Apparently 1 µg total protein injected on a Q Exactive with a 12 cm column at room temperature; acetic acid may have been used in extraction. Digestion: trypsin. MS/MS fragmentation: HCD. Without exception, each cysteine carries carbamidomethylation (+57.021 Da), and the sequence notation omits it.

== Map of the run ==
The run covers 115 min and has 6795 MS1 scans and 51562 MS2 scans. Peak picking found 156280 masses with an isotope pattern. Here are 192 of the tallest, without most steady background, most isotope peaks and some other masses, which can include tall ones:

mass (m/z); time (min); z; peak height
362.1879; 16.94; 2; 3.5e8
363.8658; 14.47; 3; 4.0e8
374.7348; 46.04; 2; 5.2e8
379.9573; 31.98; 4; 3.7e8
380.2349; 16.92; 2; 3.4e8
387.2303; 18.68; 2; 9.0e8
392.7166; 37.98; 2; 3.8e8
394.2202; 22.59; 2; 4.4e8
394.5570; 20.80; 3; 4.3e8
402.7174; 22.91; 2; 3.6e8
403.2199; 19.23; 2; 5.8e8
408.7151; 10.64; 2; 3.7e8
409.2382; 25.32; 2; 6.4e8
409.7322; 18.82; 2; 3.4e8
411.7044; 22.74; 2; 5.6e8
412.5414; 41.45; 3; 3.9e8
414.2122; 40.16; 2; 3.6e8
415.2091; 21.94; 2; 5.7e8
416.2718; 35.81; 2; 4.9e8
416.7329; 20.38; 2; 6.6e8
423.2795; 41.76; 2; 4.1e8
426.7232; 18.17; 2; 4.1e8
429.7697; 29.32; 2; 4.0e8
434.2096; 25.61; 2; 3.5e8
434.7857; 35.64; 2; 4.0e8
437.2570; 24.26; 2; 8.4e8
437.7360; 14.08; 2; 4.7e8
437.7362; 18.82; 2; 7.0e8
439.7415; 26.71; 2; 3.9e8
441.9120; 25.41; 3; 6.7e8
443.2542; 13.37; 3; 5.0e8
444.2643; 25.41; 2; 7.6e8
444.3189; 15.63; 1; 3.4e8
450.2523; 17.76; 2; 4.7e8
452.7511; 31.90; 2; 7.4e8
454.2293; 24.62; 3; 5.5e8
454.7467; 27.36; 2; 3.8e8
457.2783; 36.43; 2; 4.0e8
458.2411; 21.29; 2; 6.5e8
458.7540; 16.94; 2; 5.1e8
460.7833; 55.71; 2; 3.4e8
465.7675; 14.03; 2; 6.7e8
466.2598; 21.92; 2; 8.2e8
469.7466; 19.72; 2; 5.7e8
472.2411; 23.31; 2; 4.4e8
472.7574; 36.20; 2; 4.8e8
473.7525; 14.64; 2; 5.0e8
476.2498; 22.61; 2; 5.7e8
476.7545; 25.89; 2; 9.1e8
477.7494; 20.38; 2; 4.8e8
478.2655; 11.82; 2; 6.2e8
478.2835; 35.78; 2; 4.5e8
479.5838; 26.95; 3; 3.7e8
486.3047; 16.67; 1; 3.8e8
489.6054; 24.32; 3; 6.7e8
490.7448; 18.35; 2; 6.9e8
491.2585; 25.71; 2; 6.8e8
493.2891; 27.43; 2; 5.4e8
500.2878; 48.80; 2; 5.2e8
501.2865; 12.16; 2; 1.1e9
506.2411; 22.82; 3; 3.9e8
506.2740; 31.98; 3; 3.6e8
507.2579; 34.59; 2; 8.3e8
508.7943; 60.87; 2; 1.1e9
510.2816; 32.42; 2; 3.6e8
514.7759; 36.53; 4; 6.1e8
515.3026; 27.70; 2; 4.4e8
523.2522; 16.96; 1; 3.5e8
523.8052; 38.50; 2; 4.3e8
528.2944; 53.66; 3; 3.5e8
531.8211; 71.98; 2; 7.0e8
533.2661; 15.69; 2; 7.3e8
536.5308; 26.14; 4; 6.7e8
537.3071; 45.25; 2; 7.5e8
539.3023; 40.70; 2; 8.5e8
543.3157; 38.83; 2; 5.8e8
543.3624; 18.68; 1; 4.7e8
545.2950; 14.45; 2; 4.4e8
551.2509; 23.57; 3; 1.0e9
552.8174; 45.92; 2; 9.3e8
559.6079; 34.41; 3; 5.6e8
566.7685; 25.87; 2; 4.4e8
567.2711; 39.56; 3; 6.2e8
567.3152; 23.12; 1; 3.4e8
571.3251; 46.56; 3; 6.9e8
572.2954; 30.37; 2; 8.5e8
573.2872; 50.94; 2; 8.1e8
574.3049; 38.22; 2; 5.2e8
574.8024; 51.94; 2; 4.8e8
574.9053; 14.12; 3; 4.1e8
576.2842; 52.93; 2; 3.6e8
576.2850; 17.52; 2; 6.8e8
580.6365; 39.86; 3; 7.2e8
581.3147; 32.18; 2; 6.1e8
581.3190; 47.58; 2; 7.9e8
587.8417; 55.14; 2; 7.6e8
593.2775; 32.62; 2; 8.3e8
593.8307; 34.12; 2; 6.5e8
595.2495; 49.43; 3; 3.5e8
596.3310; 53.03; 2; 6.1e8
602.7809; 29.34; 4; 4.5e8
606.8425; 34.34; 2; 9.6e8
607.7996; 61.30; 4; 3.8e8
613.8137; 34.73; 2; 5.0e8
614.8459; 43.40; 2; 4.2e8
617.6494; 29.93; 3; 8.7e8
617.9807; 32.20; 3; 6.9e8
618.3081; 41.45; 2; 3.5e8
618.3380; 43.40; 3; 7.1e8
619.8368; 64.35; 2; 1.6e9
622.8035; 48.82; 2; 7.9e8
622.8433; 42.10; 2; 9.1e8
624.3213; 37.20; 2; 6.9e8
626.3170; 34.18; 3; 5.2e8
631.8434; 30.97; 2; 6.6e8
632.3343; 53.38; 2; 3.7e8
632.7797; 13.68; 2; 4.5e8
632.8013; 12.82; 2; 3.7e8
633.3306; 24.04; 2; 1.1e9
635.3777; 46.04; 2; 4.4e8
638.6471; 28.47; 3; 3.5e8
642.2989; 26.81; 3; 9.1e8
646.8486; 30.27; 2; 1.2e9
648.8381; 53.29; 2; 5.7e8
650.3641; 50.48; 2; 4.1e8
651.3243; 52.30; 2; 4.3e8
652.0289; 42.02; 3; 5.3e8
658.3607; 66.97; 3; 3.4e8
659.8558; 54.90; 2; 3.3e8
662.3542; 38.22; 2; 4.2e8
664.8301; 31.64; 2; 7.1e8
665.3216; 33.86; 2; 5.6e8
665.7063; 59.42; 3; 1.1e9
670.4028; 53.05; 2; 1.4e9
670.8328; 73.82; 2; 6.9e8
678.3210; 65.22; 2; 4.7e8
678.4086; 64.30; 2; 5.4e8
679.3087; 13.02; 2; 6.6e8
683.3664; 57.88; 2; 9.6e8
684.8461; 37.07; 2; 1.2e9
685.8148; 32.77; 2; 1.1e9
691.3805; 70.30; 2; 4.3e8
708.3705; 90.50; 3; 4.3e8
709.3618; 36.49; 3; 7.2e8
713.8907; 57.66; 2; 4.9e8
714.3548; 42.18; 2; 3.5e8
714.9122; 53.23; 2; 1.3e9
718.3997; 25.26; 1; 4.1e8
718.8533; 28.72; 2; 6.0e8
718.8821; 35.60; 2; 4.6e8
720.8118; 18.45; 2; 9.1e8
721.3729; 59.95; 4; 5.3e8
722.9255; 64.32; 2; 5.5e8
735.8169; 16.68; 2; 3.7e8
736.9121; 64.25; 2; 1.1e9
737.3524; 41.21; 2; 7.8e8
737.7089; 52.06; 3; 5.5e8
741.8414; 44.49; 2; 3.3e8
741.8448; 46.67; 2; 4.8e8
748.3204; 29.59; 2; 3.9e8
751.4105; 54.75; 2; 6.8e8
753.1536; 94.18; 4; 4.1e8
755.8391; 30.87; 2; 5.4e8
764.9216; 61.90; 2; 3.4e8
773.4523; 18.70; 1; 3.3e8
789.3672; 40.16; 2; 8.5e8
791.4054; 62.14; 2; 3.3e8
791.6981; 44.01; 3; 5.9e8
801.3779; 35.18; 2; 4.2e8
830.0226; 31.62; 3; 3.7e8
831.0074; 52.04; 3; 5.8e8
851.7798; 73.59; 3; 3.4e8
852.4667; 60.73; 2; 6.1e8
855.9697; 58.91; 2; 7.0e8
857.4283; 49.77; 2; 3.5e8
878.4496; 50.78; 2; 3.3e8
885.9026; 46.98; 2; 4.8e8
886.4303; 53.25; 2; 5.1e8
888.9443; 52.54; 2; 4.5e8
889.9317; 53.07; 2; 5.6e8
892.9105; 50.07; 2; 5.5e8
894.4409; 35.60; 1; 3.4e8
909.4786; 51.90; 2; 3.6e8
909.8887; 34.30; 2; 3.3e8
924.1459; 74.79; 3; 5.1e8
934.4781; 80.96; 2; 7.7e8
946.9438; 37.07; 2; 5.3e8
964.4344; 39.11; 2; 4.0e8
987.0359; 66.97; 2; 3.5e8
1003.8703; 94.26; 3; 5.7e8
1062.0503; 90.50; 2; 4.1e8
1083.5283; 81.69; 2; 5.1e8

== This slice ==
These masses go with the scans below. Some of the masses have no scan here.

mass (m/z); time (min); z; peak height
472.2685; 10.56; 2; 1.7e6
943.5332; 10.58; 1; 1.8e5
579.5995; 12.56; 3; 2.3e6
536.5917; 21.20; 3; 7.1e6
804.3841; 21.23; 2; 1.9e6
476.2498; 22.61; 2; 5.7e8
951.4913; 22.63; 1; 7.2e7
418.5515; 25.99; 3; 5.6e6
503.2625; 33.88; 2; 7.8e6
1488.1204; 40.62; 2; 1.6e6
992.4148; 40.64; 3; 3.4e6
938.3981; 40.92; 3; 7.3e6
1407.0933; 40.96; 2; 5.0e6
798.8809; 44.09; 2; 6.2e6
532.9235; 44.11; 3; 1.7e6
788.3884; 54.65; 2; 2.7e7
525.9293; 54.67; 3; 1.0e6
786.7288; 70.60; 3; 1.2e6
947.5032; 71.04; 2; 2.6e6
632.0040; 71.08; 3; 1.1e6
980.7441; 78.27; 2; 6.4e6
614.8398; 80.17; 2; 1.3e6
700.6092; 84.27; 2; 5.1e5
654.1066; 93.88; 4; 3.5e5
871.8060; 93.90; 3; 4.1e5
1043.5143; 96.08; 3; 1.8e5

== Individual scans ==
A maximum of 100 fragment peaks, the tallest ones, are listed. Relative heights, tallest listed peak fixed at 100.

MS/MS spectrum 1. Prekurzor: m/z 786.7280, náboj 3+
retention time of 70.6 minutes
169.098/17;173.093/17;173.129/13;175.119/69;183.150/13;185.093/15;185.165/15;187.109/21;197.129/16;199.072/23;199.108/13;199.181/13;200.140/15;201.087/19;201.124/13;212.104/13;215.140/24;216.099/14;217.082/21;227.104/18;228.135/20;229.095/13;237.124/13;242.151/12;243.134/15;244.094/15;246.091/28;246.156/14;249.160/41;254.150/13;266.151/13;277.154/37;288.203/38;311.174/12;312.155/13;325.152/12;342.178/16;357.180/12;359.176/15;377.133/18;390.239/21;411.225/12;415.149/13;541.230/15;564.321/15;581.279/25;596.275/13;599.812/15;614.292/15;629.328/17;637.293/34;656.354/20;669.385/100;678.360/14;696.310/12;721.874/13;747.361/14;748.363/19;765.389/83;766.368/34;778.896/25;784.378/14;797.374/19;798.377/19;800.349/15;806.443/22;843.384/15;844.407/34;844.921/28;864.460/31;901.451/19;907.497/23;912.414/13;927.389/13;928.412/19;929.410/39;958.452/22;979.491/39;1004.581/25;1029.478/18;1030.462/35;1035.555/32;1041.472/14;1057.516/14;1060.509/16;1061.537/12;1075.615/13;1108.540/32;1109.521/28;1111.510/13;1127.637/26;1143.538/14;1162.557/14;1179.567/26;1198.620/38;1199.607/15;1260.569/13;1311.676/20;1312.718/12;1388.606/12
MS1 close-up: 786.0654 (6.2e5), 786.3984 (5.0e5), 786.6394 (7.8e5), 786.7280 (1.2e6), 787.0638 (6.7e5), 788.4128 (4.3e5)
Fragment assignments: {"175.119": "y1", "199.072": "b2-H2O", "217.082": "b2", "288.203": "y2", "312.155": "b3-H2O", "342.178": "LNN internal", "359.176": "NLM internal", "377.133": "MNM internal", "541.230": "b5-NH3", "599.812": "y9++", "656.354": "y10++", "669.385": "y5", "721.874": "y11++", "778.896": "y12++", "806.443": "y6", "844.407": "y13++", "907.497": "y7", "1035.555": "y8", "1198.620": "y9"}
Best hit: ESLNNLMNMLYQTHPHFIR (90%)

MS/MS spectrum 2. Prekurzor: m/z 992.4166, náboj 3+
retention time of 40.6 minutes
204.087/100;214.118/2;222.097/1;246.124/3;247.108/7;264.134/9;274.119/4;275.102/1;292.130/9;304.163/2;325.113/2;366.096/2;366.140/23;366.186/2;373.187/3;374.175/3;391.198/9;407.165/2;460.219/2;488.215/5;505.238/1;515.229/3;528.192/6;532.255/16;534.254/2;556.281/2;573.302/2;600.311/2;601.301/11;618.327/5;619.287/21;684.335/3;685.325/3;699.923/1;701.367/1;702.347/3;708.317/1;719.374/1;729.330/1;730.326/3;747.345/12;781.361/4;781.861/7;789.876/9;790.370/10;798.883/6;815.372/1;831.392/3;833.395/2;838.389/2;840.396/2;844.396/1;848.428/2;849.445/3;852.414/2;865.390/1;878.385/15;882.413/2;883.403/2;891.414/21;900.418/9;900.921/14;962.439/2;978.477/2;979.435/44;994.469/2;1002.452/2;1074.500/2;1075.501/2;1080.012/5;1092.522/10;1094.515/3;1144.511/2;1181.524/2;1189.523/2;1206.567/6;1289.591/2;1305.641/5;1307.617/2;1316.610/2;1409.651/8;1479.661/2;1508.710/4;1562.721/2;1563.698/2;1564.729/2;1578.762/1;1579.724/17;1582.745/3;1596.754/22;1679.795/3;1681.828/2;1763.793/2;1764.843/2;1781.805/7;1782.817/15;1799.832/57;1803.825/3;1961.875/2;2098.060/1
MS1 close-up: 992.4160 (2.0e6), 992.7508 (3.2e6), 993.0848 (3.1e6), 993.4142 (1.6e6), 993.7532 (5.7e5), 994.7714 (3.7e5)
Fragment assignments: {"204.087": "HexNAc", "214.118": "VN internal", "264.134": "a2", "274.119": "b2-H2O", "275.102": "b2-NH3", "292.130": "b2", "304.163": "y2", "366.140": "HexHexNAc", "373.187": "b3-H2O", "374.175": "y6++", "391.198": "b3", "488.215": "b4-NH3", "505.238": "b4", "515.229": "y4-NH3", "528.192": "Hex2HexNAc", "532.255": "y4", "600.311": "b5-H2O", "601.301": "b5-NH3", "618.327": "b5", "619.287": "y5", "701.367": "b6-H2O", "702.347": "b6-NH3", "719.374": "b6", "729.330": "y6-H2O", "730.326": "y6-NH3", "747.345": "y6", "798.883": "Y0++", "833.395": "b7-NH3", "878.385": "y7", "900.418": "Y1++", "900.921": "Y1++ iso1", "978.477": "b8", "979.435": "y8", "1074.500": "y9-H2O", "1075.501": "y9-NH3", "1092.522": "y9", "1189.523": "y10-NH3", "1206.567": "y10", "1305.641": "y11", "1596.754": "Y0", "1799.832": "Y1"}
Best hit: QYVN(+1378.48)ITMQSPMER (90%)

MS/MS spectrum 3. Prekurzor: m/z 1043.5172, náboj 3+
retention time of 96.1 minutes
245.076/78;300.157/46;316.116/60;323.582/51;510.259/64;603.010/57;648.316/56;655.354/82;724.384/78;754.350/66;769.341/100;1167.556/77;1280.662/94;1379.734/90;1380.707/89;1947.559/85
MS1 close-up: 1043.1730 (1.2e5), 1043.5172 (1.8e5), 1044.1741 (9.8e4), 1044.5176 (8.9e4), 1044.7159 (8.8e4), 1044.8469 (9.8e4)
Fragment assignments: {"510.259": "y4", "724.384": "y6", "1167.556": "y9", "1280.662": "y10", "1379.734": "y11"}
Best hit: SGATQQNATTTTEDELVVIEQWLTYAEK at M+2 (55%)

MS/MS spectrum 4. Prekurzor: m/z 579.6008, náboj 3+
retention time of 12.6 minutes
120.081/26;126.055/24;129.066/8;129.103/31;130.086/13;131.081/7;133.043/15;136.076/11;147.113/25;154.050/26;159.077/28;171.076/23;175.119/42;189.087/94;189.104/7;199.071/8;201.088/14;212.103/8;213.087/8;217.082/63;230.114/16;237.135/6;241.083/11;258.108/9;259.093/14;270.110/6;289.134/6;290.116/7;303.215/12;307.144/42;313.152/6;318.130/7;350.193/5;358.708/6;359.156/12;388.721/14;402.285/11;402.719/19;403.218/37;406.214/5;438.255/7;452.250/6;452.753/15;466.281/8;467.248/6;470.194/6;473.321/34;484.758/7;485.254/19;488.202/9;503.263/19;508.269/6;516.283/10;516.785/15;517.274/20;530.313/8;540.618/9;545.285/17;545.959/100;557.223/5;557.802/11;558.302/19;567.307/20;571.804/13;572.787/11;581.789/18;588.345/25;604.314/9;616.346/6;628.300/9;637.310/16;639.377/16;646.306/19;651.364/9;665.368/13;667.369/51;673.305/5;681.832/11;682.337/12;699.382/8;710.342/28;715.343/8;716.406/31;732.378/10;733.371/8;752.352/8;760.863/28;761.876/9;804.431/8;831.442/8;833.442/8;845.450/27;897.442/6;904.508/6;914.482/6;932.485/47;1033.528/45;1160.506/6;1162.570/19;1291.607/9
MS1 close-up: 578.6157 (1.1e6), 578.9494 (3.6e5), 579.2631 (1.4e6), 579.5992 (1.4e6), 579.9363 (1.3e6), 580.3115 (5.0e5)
Fragment assignments: {"175.119": "y1", "189.087": "a2", "199.071": "b2-H2O", "212.103": "TGA-H2O internal", "217.082": "b2", "230.114": "TGA internal", "258.108": "GAE internal", "303.215": "y2", "318.130": "b3", "350.193": "y6-NH3++", "358.708": "y6++", "359.156": "ETGA internal", "402.285": "y3", "473.321": "y4", "508.269": "y9-H2O++", "517.274": "y9++", "557.223": "b6-H2O", "572.787": "y10-H2O++", "581.789": "y10++", "588.345": "y5", "637.310": "y11-H2O++", "646.306": "y11++", "681.832": "y12++", "682.337": "y12++ iso1", "699.382": "y6-NH3", "710.342": "y13++", "716.406": "y6", "752.352": "y14-NH3++", "760.863": "y14++", "845.450": "y7", "914.482": "y8-H2O", "932.485": "y8", "1033.528": "y9", "1162.570": "y10", "1291.607": "y11"}
Best hit: SETGAEETSEQDAVKR (90%)

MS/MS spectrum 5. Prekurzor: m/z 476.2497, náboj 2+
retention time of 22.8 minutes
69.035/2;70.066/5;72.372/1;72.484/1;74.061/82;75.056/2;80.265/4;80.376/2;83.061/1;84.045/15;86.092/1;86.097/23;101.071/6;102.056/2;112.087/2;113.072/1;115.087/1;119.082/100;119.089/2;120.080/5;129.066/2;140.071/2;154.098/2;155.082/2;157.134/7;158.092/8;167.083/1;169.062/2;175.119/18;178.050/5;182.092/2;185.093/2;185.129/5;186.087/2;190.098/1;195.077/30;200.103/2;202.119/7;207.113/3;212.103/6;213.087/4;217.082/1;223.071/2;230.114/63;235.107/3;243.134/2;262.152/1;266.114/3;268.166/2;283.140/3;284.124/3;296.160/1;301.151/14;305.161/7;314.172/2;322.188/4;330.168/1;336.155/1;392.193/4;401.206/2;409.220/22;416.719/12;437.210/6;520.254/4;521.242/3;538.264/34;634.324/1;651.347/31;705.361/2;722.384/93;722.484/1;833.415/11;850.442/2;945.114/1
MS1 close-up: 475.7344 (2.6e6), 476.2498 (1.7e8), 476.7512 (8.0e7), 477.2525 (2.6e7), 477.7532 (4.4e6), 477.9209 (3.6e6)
Fragment assignments: {"74.061": "a1", "84.045": "imm. E-H2O", "86.097": "imm. L/I", "101.071": "imm. Q", "102.056": "imm. E", "112.087": "imm. R-NH3", "120.080": "imm. F", "157.134": "AI-CO internal", "158.092": "y1-NH3", "175.119": "y1", "185.129": "AI internal", "200.103": "QA internal", "202.119": "a2", "207.113": "SF-CO internal", "212.103": "b2-H2O", "213.087": "b2-NH3", "217.082": "ES internal", "230.114": "b2", "235.107": "SF internal", "243.134": "IE internal", "283.140": "b3-H2O", "284.124": "b3-NH3", "296.160": "AIE-H2O internal", "301.151": "b3", "305.161": "y2-NH3", "314.172": "AIE internal", "322.188": "y2", "330.168": "IES internal", "392.193": "y3-NH3", "401.206": "AIES internal", "409.220": "y3", "416.719": "y7-H2O++", "520.254": "y4-H2O", "538.264": "y4", "634.324": "y5-NH3", "651.347": "y5", "705.361": "y6-NH3", "722.384": "y6", "833.415": "y7-NH3", "850.442": "y7"}
Best hit: TQAIESFR (99%)

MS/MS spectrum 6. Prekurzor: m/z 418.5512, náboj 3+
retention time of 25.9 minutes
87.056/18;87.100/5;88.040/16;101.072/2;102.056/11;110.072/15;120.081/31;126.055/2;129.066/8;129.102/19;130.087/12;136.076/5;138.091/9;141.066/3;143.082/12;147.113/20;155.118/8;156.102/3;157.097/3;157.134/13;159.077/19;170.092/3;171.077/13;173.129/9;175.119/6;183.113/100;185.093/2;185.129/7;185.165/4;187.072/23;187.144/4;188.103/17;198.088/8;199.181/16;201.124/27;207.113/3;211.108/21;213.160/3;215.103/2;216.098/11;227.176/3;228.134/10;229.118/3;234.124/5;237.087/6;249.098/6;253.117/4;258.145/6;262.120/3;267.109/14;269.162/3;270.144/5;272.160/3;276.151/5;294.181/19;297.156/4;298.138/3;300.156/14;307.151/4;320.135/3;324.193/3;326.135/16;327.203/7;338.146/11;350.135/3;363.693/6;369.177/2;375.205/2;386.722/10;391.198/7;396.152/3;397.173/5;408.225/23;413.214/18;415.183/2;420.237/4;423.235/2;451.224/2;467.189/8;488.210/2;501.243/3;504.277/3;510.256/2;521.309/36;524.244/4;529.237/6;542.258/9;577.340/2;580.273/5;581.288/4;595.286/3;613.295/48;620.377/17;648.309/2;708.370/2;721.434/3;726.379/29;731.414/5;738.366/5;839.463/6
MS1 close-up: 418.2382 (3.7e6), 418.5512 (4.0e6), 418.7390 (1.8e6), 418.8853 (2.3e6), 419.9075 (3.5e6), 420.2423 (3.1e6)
Fragment assignments: {"88.040": "imm. D", "102.056": "a1", "110.072": "imm. H", "129.102": "y1-H2O", "130.087": "y1-NH3", "147.113": "y1", "201.124": "a2", "207.113": "y3++", "211.108": "b2-H2O", "229.118": "b2", "258.145": "y2-H2O", "300.156": "DAL internal", "307.151": "y5++", "320.135": "AEH-H2O internal", "326.135": "b3-H2O", "338.146": "AEH internal", "363.693": "y6++", "396.152": "EHE internal", "397.173": "b4-H2O", "413.214": "y3", "415.183": "b4", "420.237": "y7++", "467.189": "AEHE internal", "510.256": "b5-H2O", "524.244": "y4-H2O", "542.258": "y4", "595.286": "y5-H2O", "613.295": "y5", "708.370": "y6-H2O", "726.379": "y6", "839.463": "y7"}
Best hit: EVDALIAEHEK (99%)

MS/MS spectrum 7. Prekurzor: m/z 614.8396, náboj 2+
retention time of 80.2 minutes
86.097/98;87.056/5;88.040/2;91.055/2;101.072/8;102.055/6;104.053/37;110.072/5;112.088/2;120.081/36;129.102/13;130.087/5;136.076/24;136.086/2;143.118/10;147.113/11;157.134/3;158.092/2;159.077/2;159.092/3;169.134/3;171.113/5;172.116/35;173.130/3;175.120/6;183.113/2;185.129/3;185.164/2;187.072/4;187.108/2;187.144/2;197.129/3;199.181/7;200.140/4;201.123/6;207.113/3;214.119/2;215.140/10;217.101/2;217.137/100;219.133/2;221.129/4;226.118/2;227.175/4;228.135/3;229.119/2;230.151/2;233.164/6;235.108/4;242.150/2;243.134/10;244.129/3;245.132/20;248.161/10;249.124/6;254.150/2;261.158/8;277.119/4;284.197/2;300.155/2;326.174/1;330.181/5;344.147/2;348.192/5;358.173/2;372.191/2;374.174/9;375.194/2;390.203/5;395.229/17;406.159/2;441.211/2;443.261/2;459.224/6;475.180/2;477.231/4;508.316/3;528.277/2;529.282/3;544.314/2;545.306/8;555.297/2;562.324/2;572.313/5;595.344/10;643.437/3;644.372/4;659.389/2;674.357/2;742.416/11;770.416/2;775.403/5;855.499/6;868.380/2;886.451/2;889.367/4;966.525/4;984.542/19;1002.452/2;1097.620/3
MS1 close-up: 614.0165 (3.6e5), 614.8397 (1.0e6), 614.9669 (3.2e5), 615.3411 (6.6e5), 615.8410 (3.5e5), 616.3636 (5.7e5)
Fragment assignments: {"86.097": "imm. L/I", "102.055": "imm. E", "104.053": "imm. M", "120.081": "imm. F", "129.102": "y1-H2O", "130.087": "y1-NH3", "147.113": "y1", "173.130": "SI-CO internal", "183.113": "SI-H2O internal", "201.123": "SI internal", "207.113": "FS-CO internal", "215.140": "IE-CO internal", "217.137": "a2", "221.129": "FT-CO internal", "230.151": "y2-H2O", "235.108": "FS internal", "243.134": "IE internal", "245.132": "b2", "248.161": "y2", "249.124": "FT internal", "330.181": "LFS-H2O internal", "348.192": "LFS internal", "372.191": "ELF-H2O internal", "374.174": "b3", "390.203": "ELF internal", "395.229": "y3", "477.231": "ELFS internal", "508.316": "y4", "595.344": "y5", "742.416": "y6", "855.499": "y7", "966.525": "y8-H2O", "984.542": "y8", "1097.620": "y9"}
Best hit: MIELFSIFTK (99%)
Probable co-eluting peptide: ADLFEEYAQMVGLNNK [z=3] - b2 187.072, y2 261.158, b3 300.155, y5 545.306, y6 644.372, b7 868.380

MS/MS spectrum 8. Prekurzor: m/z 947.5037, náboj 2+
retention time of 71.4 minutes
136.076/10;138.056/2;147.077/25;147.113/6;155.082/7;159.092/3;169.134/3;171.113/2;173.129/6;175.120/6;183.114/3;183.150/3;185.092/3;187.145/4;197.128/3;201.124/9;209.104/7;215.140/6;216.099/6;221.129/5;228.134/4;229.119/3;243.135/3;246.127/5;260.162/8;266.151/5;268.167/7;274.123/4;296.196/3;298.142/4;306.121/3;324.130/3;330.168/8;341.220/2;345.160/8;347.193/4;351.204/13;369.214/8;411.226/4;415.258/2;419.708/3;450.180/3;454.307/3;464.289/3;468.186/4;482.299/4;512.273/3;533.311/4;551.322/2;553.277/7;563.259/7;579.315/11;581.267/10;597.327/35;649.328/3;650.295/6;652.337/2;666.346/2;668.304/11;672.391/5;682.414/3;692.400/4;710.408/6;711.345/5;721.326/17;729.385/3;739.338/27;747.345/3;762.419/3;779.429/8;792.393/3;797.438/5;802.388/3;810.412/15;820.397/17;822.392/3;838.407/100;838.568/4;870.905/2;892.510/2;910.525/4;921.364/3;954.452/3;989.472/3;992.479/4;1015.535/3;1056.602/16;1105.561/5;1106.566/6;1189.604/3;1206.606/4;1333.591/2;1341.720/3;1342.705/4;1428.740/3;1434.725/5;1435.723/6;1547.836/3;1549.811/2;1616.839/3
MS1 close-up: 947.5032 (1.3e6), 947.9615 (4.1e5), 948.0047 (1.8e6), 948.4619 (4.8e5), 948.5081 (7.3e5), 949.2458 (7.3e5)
Fragment assignments: {"147.077": "y1", "155.082": "PG internal", "169.134": "VP-CO internal", "171.113": "AV internal", "173.129": "SI-CO internal", "183.114": "SI-H2O internal", "187.145": "LT-CO internal", "197.128": "VP internal", "201.124": "SI internal", "209.104": "b2", "215.140": "LT internal", "229.119": "LD internal", "243.135": "y2-NH3", "260.162": "y2", "268.167": "AVP internal", "306.121": "b3-H2O", "324.130": "b3", "330.168": "y3-NH3", "347.193": "y3", "369.214": "PGLT internal", "419.708": "b9++", "450.180": "b5-H2O", "468.186": "b5", "482.299": "PGLTL internal", "553.277": "b12++", "563.259": "b6-H2O", "581.267": "b6", "597.327": "PGLTLD internal", "650.295": "b7-H2O", "668.304": "b7", "711.345": "a8", "721.326": "b8-H2O", "739.338": "b8", "810.412": "a9", "820.397": "b9-H2O", "838.407": "b9", "992.479": "b11", "1056.602": "y10", "1105.561": "b12", "1106.566": "b12 iso1", "1206.606": "b13", "1434.725": "b15", "1435.723": "b15 iso1", "1616.839": "b17-H2O"}
Best hit: HADGSISAVPGLTLDISLQ (99%)

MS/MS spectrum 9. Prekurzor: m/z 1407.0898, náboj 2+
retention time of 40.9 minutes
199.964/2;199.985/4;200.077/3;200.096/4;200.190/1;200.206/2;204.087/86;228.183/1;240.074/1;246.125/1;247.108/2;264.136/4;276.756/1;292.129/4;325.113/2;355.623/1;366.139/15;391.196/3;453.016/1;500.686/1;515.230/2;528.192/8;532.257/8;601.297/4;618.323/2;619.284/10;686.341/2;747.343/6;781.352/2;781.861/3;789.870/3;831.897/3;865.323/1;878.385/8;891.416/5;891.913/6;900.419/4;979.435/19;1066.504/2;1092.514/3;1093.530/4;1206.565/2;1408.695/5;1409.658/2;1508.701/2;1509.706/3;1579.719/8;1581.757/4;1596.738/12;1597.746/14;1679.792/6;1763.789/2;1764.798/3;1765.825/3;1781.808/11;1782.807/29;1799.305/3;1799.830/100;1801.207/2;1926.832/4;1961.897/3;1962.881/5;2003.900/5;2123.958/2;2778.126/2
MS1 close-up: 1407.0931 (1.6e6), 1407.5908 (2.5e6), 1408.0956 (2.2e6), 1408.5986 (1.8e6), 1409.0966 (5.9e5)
Fragment assignments: {"204.087": "HexNAc", "264.136": "a2", "292.129": "b2", "366.139": "HexHexNAc", "391.196": "b3", "515.230": "y4-NH3", "528.192": "Hex2HexNAc", "532.257": "y4", "601.297": "b5-NH3", "618.323": "b5", "619.284": "y5", "747.343": "y6", "878.385": "y7", "900.419": "Y1++", "979.435": "y8", "1092.514": "y9", "1206.565": "y10", "1596.738": "Y0", "1597.746": "Y0 iso1", "1799.830": "Y1"}
Best hit: QYVN(+1216.42)ITMQSPMER (90%)

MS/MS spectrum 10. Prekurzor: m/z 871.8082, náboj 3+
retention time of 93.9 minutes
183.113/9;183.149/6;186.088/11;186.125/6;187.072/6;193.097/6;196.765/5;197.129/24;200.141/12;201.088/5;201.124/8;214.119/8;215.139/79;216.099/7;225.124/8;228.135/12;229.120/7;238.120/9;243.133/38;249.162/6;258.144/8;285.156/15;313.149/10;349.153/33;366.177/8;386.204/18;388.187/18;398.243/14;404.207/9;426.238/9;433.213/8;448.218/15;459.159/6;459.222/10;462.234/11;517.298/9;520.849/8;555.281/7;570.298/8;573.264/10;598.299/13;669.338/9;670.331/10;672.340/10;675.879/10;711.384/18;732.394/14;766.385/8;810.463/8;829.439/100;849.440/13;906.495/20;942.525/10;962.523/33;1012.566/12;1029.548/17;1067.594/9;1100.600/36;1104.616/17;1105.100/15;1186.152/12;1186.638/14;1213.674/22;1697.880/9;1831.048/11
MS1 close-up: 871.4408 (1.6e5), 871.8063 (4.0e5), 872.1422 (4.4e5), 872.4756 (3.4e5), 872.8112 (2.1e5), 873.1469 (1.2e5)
Fragment assignments: {"183.113": "SL-H2O internal", "186.088": "GQ internal", "200.141": "QV-CO internal", "201.124": "SL internal", "215.139": "a2", "216.099": "GSA internal", "225.124": "b2-H2O", "228.135": "QV internal", "243.133": "b2", "258.144": "y2-NH3", "285.156": "GQV internal", "313.149": "PGSA internal", "386.204": "y3-H2O", "388.187": "b3-H2O", "404.207": "y3", "448.218": "YGQV internal", "462.234": "LYGQ internal", "517.298": "y4", "555.281": "PGSAIE internal", "573.264": "b5-H2O", "672.340": "b6-H2O", "675.879": "y13++", "732.394": "y7", "829.439": "y8", "849.440": "y16++", "942.525": "y9", "962.523": "y18++", "1029.548": "y10", "1067.594": "y20-NH3++", "1100.600": "y11", "1104.616": "y21++", "1186.152": "y22++", "1213.674": "y12", "1697.880": "y16"}
Best hit: ELYGQVIIAFEHLASLPGSAIEQK (99%)

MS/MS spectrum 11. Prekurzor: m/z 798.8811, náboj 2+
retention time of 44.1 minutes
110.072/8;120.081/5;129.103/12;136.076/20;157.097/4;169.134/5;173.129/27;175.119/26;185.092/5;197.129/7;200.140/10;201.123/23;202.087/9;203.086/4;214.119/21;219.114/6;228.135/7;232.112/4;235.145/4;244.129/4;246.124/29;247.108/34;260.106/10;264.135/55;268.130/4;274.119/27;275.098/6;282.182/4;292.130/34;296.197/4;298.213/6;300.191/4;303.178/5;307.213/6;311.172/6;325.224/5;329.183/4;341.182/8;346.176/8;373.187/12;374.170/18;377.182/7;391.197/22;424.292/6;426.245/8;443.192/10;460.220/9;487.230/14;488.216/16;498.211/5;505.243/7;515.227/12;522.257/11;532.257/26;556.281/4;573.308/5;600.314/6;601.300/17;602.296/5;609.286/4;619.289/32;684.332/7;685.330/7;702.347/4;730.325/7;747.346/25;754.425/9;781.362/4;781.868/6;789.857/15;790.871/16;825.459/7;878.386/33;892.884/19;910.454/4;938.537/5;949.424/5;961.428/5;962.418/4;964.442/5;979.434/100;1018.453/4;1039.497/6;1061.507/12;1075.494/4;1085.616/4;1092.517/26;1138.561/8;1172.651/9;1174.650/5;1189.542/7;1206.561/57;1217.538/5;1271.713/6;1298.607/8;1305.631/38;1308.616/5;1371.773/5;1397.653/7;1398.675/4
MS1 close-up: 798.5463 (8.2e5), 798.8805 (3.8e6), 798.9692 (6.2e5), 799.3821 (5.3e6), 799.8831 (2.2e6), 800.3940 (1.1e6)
Fragment assignments: {"136.076": "imm. Y", "157.097": "SP-CO internal", "175.119": "y1", "185.092": "SP internal", "200.140": "NI-CO internal", "214.119": "VN internal", "228.135": "NI internal", "232.112": "MQ-CO internal", "260.106": "MQ internal", "264.135": "a2", "274.119": "b2-H2O", "292.130": "b2", "311.172": "NIT-H2O internal", "329.183": "NIT internal", "373.187": "b3-H2O", "377.182": "YVN internal", "391.197": "b3", "460.220": "NITM internal", "487.230": "b4-H2O", "488.216": "b4-NH3", "505.243": "b4", "515.227": "y4-NH3", "532.257": "y4", "600.314": "b5-H2O", "601.300": "b5-NH3", "619.289": "y5", "702.347": "b6-NH3", "730.325": "y6-NH3", "747.346": "y6", "878.386": "y7", "979.434": "y8", "1075.494": "y9-NH3", "1092.517": "y9", "1189.542": "y10-NH3", "1206.561": "y10", "1305.631": "y11"}
Best hit: QYVNITMQSPMER (99%)

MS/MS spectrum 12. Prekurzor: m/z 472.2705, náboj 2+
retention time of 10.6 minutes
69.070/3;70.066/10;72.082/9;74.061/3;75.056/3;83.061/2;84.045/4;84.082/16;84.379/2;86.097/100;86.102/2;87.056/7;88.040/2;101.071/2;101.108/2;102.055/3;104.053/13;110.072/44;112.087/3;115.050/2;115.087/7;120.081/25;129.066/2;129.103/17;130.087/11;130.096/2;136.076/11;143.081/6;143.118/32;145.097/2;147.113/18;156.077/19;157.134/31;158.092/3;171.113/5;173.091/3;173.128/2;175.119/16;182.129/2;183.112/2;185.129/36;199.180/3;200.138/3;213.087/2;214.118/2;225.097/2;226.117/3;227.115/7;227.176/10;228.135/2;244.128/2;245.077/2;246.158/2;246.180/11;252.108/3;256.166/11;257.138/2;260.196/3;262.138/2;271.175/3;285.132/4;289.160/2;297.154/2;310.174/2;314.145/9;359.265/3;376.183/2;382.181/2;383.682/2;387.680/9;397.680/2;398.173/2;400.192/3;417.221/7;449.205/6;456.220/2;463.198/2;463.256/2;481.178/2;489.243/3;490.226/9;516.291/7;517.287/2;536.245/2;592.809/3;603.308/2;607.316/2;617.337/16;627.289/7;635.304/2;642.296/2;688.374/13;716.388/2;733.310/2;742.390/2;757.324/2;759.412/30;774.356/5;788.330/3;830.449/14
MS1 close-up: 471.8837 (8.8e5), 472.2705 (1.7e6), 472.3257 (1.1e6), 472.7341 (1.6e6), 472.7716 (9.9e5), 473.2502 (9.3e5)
Fragment assignments: {"72.082": "imm. V", "74.061": "imm. T", "84.045": "imm. Q-NH3", "86.097": "imm. L/I", "87.056": "imm. N", "101.071": "imm. Q", "112.087": "imm. R-NH3", "115.087": "AA-CO internal", "143.081": "AA internal", "145.097": "AT-CO internal", "157.134": "a2", "158.092": "y1-NH3", "173.091": "AT internal", "175.119": "y1", "185.129": "b2", "200.138": "VQ-CO internal", "214.118": "AAA internal", "226.117": "AAT-H2O internal", "228.135": "VQ internal", "244.128": "AAT internal", "256.166": "b3", "289.160": "y2", "400.192": "y3-NH3", "417.221": "y3", "516.291": "y4", "617.337": "y5", "688.374": "y6", "742.390": "y7-NH3", "759.412": "y7", "830.449": "y8"}
Best hit: IAAATVQNR (99%)

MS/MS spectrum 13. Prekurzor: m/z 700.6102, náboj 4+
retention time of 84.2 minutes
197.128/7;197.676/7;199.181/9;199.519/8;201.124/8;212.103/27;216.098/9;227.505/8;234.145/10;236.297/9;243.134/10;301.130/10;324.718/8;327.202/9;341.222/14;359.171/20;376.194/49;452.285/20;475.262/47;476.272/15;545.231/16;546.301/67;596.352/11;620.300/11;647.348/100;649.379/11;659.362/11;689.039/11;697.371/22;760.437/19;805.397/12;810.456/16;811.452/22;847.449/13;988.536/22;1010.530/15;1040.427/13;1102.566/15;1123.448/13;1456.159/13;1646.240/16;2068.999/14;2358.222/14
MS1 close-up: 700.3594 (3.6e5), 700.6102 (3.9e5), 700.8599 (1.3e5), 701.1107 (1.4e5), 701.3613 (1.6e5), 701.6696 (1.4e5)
Fragment assignments: {"212.103": "PN internal", "216.098": "NT internal", "301.130": "WN internal", "359.171": "y3-NH3", "376.194": "y3", "452.285": "PGLAL internal", "475.262": "y4", "545.231": "b5", "546.301": "y5", "647.348": "y6", "760.437": "y7", "988.536": "y10", "1102.566": "y11"}
Best hit: DAPNFPGLALVWNTAQNGGNLTAVSNR at M+2 (85%)

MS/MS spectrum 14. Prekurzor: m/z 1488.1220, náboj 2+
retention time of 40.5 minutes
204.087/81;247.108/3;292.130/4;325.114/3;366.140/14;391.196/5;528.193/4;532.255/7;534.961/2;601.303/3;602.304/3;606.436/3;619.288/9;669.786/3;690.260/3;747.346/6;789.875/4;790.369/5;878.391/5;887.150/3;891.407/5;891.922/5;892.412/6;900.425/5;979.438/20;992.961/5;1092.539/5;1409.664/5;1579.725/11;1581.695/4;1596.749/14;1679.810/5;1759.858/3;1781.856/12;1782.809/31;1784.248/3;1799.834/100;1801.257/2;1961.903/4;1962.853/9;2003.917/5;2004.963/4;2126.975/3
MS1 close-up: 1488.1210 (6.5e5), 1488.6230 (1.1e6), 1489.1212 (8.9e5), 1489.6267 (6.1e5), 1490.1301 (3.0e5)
Fragment assignments: {"204.087": "HexNAc", "292.130": "b2", "366.140": "HexHexNAc", "391.196": "b3", "528.193": "Hex2HexNAc", "532.255": "y4", "601.303": "b5-NH3", "619.288": "y5", "747.346": "y6", "878.391": "y7", "900.425": "Y1++", "979.438": "y8", "1596.749": "Y0", "1799.834": "Y1"}
Best hit: QYVN(+1378.48)ITMQSPMER (90%)

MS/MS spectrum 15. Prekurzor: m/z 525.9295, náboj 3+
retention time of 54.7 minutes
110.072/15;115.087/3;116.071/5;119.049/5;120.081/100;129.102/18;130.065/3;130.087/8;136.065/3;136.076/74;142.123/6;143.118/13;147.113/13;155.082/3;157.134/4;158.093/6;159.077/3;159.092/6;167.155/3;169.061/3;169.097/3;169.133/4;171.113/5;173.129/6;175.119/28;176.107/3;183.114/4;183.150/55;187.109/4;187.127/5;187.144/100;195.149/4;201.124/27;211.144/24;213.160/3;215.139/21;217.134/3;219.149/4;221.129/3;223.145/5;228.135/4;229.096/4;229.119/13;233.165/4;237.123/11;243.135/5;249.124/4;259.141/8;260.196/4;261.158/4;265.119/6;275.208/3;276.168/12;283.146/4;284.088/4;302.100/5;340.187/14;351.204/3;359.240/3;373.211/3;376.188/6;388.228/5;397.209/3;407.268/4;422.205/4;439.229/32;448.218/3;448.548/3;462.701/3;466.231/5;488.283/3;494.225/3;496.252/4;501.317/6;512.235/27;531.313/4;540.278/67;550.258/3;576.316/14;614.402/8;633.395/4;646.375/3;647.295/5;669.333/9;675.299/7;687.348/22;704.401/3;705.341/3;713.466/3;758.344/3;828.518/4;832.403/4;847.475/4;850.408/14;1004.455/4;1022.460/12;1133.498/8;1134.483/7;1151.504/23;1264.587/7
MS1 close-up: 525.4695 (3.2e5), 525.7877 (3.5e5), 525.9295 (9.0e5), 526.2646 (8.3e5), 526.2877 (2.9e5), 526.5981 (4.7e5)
Fragment assignments: {"120.081": "imm. F", "136.076": "imm. Y", "158.093": "y1-NH3", "175.119": "y1", "183.150": "IP-CO internal", "187.144": "a2", "211.144": "IP internal", "215.139": "b2", "221.129": "FT-CO internal", "237.123": "TY-CO internal", "243.135": "IE internal", "249.124": "FT internal", "259.141": "y2-NH3", "265.119": "TY internal", "276.168": "y2", "284.088": "EGD-H2O internal", "302.100": "EGD internal", "340.187": "PIE internal", "397.209": "PIEG internal", "407.268": "b4-H2O", "422.205": "y3-NH3", "439.229": "y3", "512.235": "PIEGD internal", "540.278": "y4", "669.333": "y5-H2O", "675.299": "PIEGDY internal", "687.348": "y5", "832.403": "y6-H2O", "850.408": "y6", "1004.455": "y8-H2O", "1022.460": "y8", "1133.498": "y9-H2O", "1134.483": "y9-NH3", "1151.504": "y9", "1264.587": "y10"}
Best hit: TIPIEGDYFTYTR (99%)

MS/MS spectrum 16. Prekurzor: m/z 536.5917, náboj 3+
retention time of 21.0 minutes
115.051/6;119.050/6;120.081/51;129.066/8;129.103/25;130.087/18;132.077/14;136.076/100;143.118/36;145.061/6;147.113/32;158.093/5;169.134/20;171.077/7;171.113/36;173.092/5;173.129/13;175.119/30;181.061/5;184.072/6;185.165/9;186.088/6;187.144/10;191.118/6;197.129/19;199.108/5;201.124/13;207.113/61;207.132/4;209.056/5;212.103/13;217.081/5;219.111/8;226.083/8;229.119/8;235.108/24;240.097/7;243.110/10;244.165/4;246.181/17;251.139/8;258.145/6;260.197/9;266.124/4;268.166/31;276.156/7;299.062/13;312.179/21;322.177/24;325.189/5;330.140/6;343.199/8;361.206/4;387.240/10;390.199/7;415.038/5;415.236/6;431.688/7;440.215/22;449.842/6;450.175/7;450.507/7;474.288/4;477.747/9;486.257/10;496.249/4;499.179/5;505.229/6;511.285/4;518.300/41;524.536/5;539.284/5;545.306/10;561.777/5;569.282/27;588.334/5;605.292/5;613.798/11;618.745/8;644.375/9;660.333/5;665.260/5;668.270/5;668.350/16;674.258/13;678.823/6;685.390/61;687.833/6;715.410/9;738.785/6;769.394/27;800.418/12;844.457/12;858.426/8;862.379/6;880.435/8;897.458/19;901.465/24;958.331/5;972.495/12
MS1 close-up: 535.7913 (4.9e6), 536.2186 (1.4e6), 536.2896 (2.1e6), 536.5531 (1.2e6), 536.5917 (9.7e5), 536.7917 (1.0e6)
Fragment assignments: {"120.081": "imm. F", "136.076": "imm. Y", "158.093": "y1-NH3", "175.119": "y1", "207.113": "a2", "235.108": "b2", "243.110": "GGQ internal", "312.179": "y2", "330.140": "SGGQ internal", "569.282": "y4", "605.292": "y11-NH3++", "613.798": "y11++", "668.350": "y5", "678.823": "y12-NH3++", "769.394": "y6", "880.435": "y7-NH3", "897.458": "y7"}
Best hit: YAFSGGQQTVQEHR (99%)

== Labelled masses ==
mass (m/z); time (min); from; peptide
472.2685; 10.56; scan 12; IAAATVQNR
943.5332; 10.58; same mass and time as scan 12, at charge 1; IAAATVQNR
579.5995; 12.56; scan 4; SETGAEETSEQDAVKR
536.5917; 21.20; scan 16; YAFSGGQQTVQEHR
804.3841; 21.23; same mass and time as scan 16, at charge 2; YAFSGGQQTVQEHR
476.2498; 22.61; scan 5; TQAIESFR
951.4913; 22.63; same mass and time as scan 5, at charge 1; TQAIESFR
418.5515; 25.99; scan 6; EVDALIAEHEK
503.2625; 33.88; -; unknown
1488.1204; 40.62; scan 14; QYVN(+1378.48)ITMQSPMER
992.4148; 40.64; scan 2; QYVN(+1378.48)ITMQSPMER
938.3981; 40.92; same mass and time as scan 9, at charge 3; QYVN(+1216.42)ITMQSPMER
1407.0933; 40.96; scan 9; QYVN(+1216.42)ITMQSPMER
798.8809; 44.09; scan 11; QYVNITMQSPMER
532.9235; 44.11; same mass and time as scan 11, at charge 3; QYVNITMQSPMER
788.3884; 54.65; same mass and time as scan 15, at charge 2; TIPIEGDYFTYTR
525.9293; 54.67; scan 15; TIPIEGDYFTYTR
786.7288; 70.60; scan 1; ESLNNLMNMLYQTHPHFIR
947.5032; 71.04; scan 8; HADGSISAVPGLTLDISLQ
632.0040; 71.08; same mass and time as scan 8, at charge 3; HADGSISAVPGLTLDISLQ
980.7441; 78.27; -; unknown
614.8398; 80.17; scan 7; MIELFSIFTK
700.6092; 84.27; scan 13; DAPNFPGLALVWNTAQNGGNLTAVSNR at M+2
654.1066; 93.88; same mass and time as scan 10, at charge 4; ELYGQVIIAFEHLASLPGSAIEQK
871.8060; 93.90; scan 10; ELYGQVIIAFEHLASLPGSAIEQK
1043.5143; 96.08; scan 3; SGATQQNATTTTEDELVVIEQWLTYAEK at M+2 (uncertain)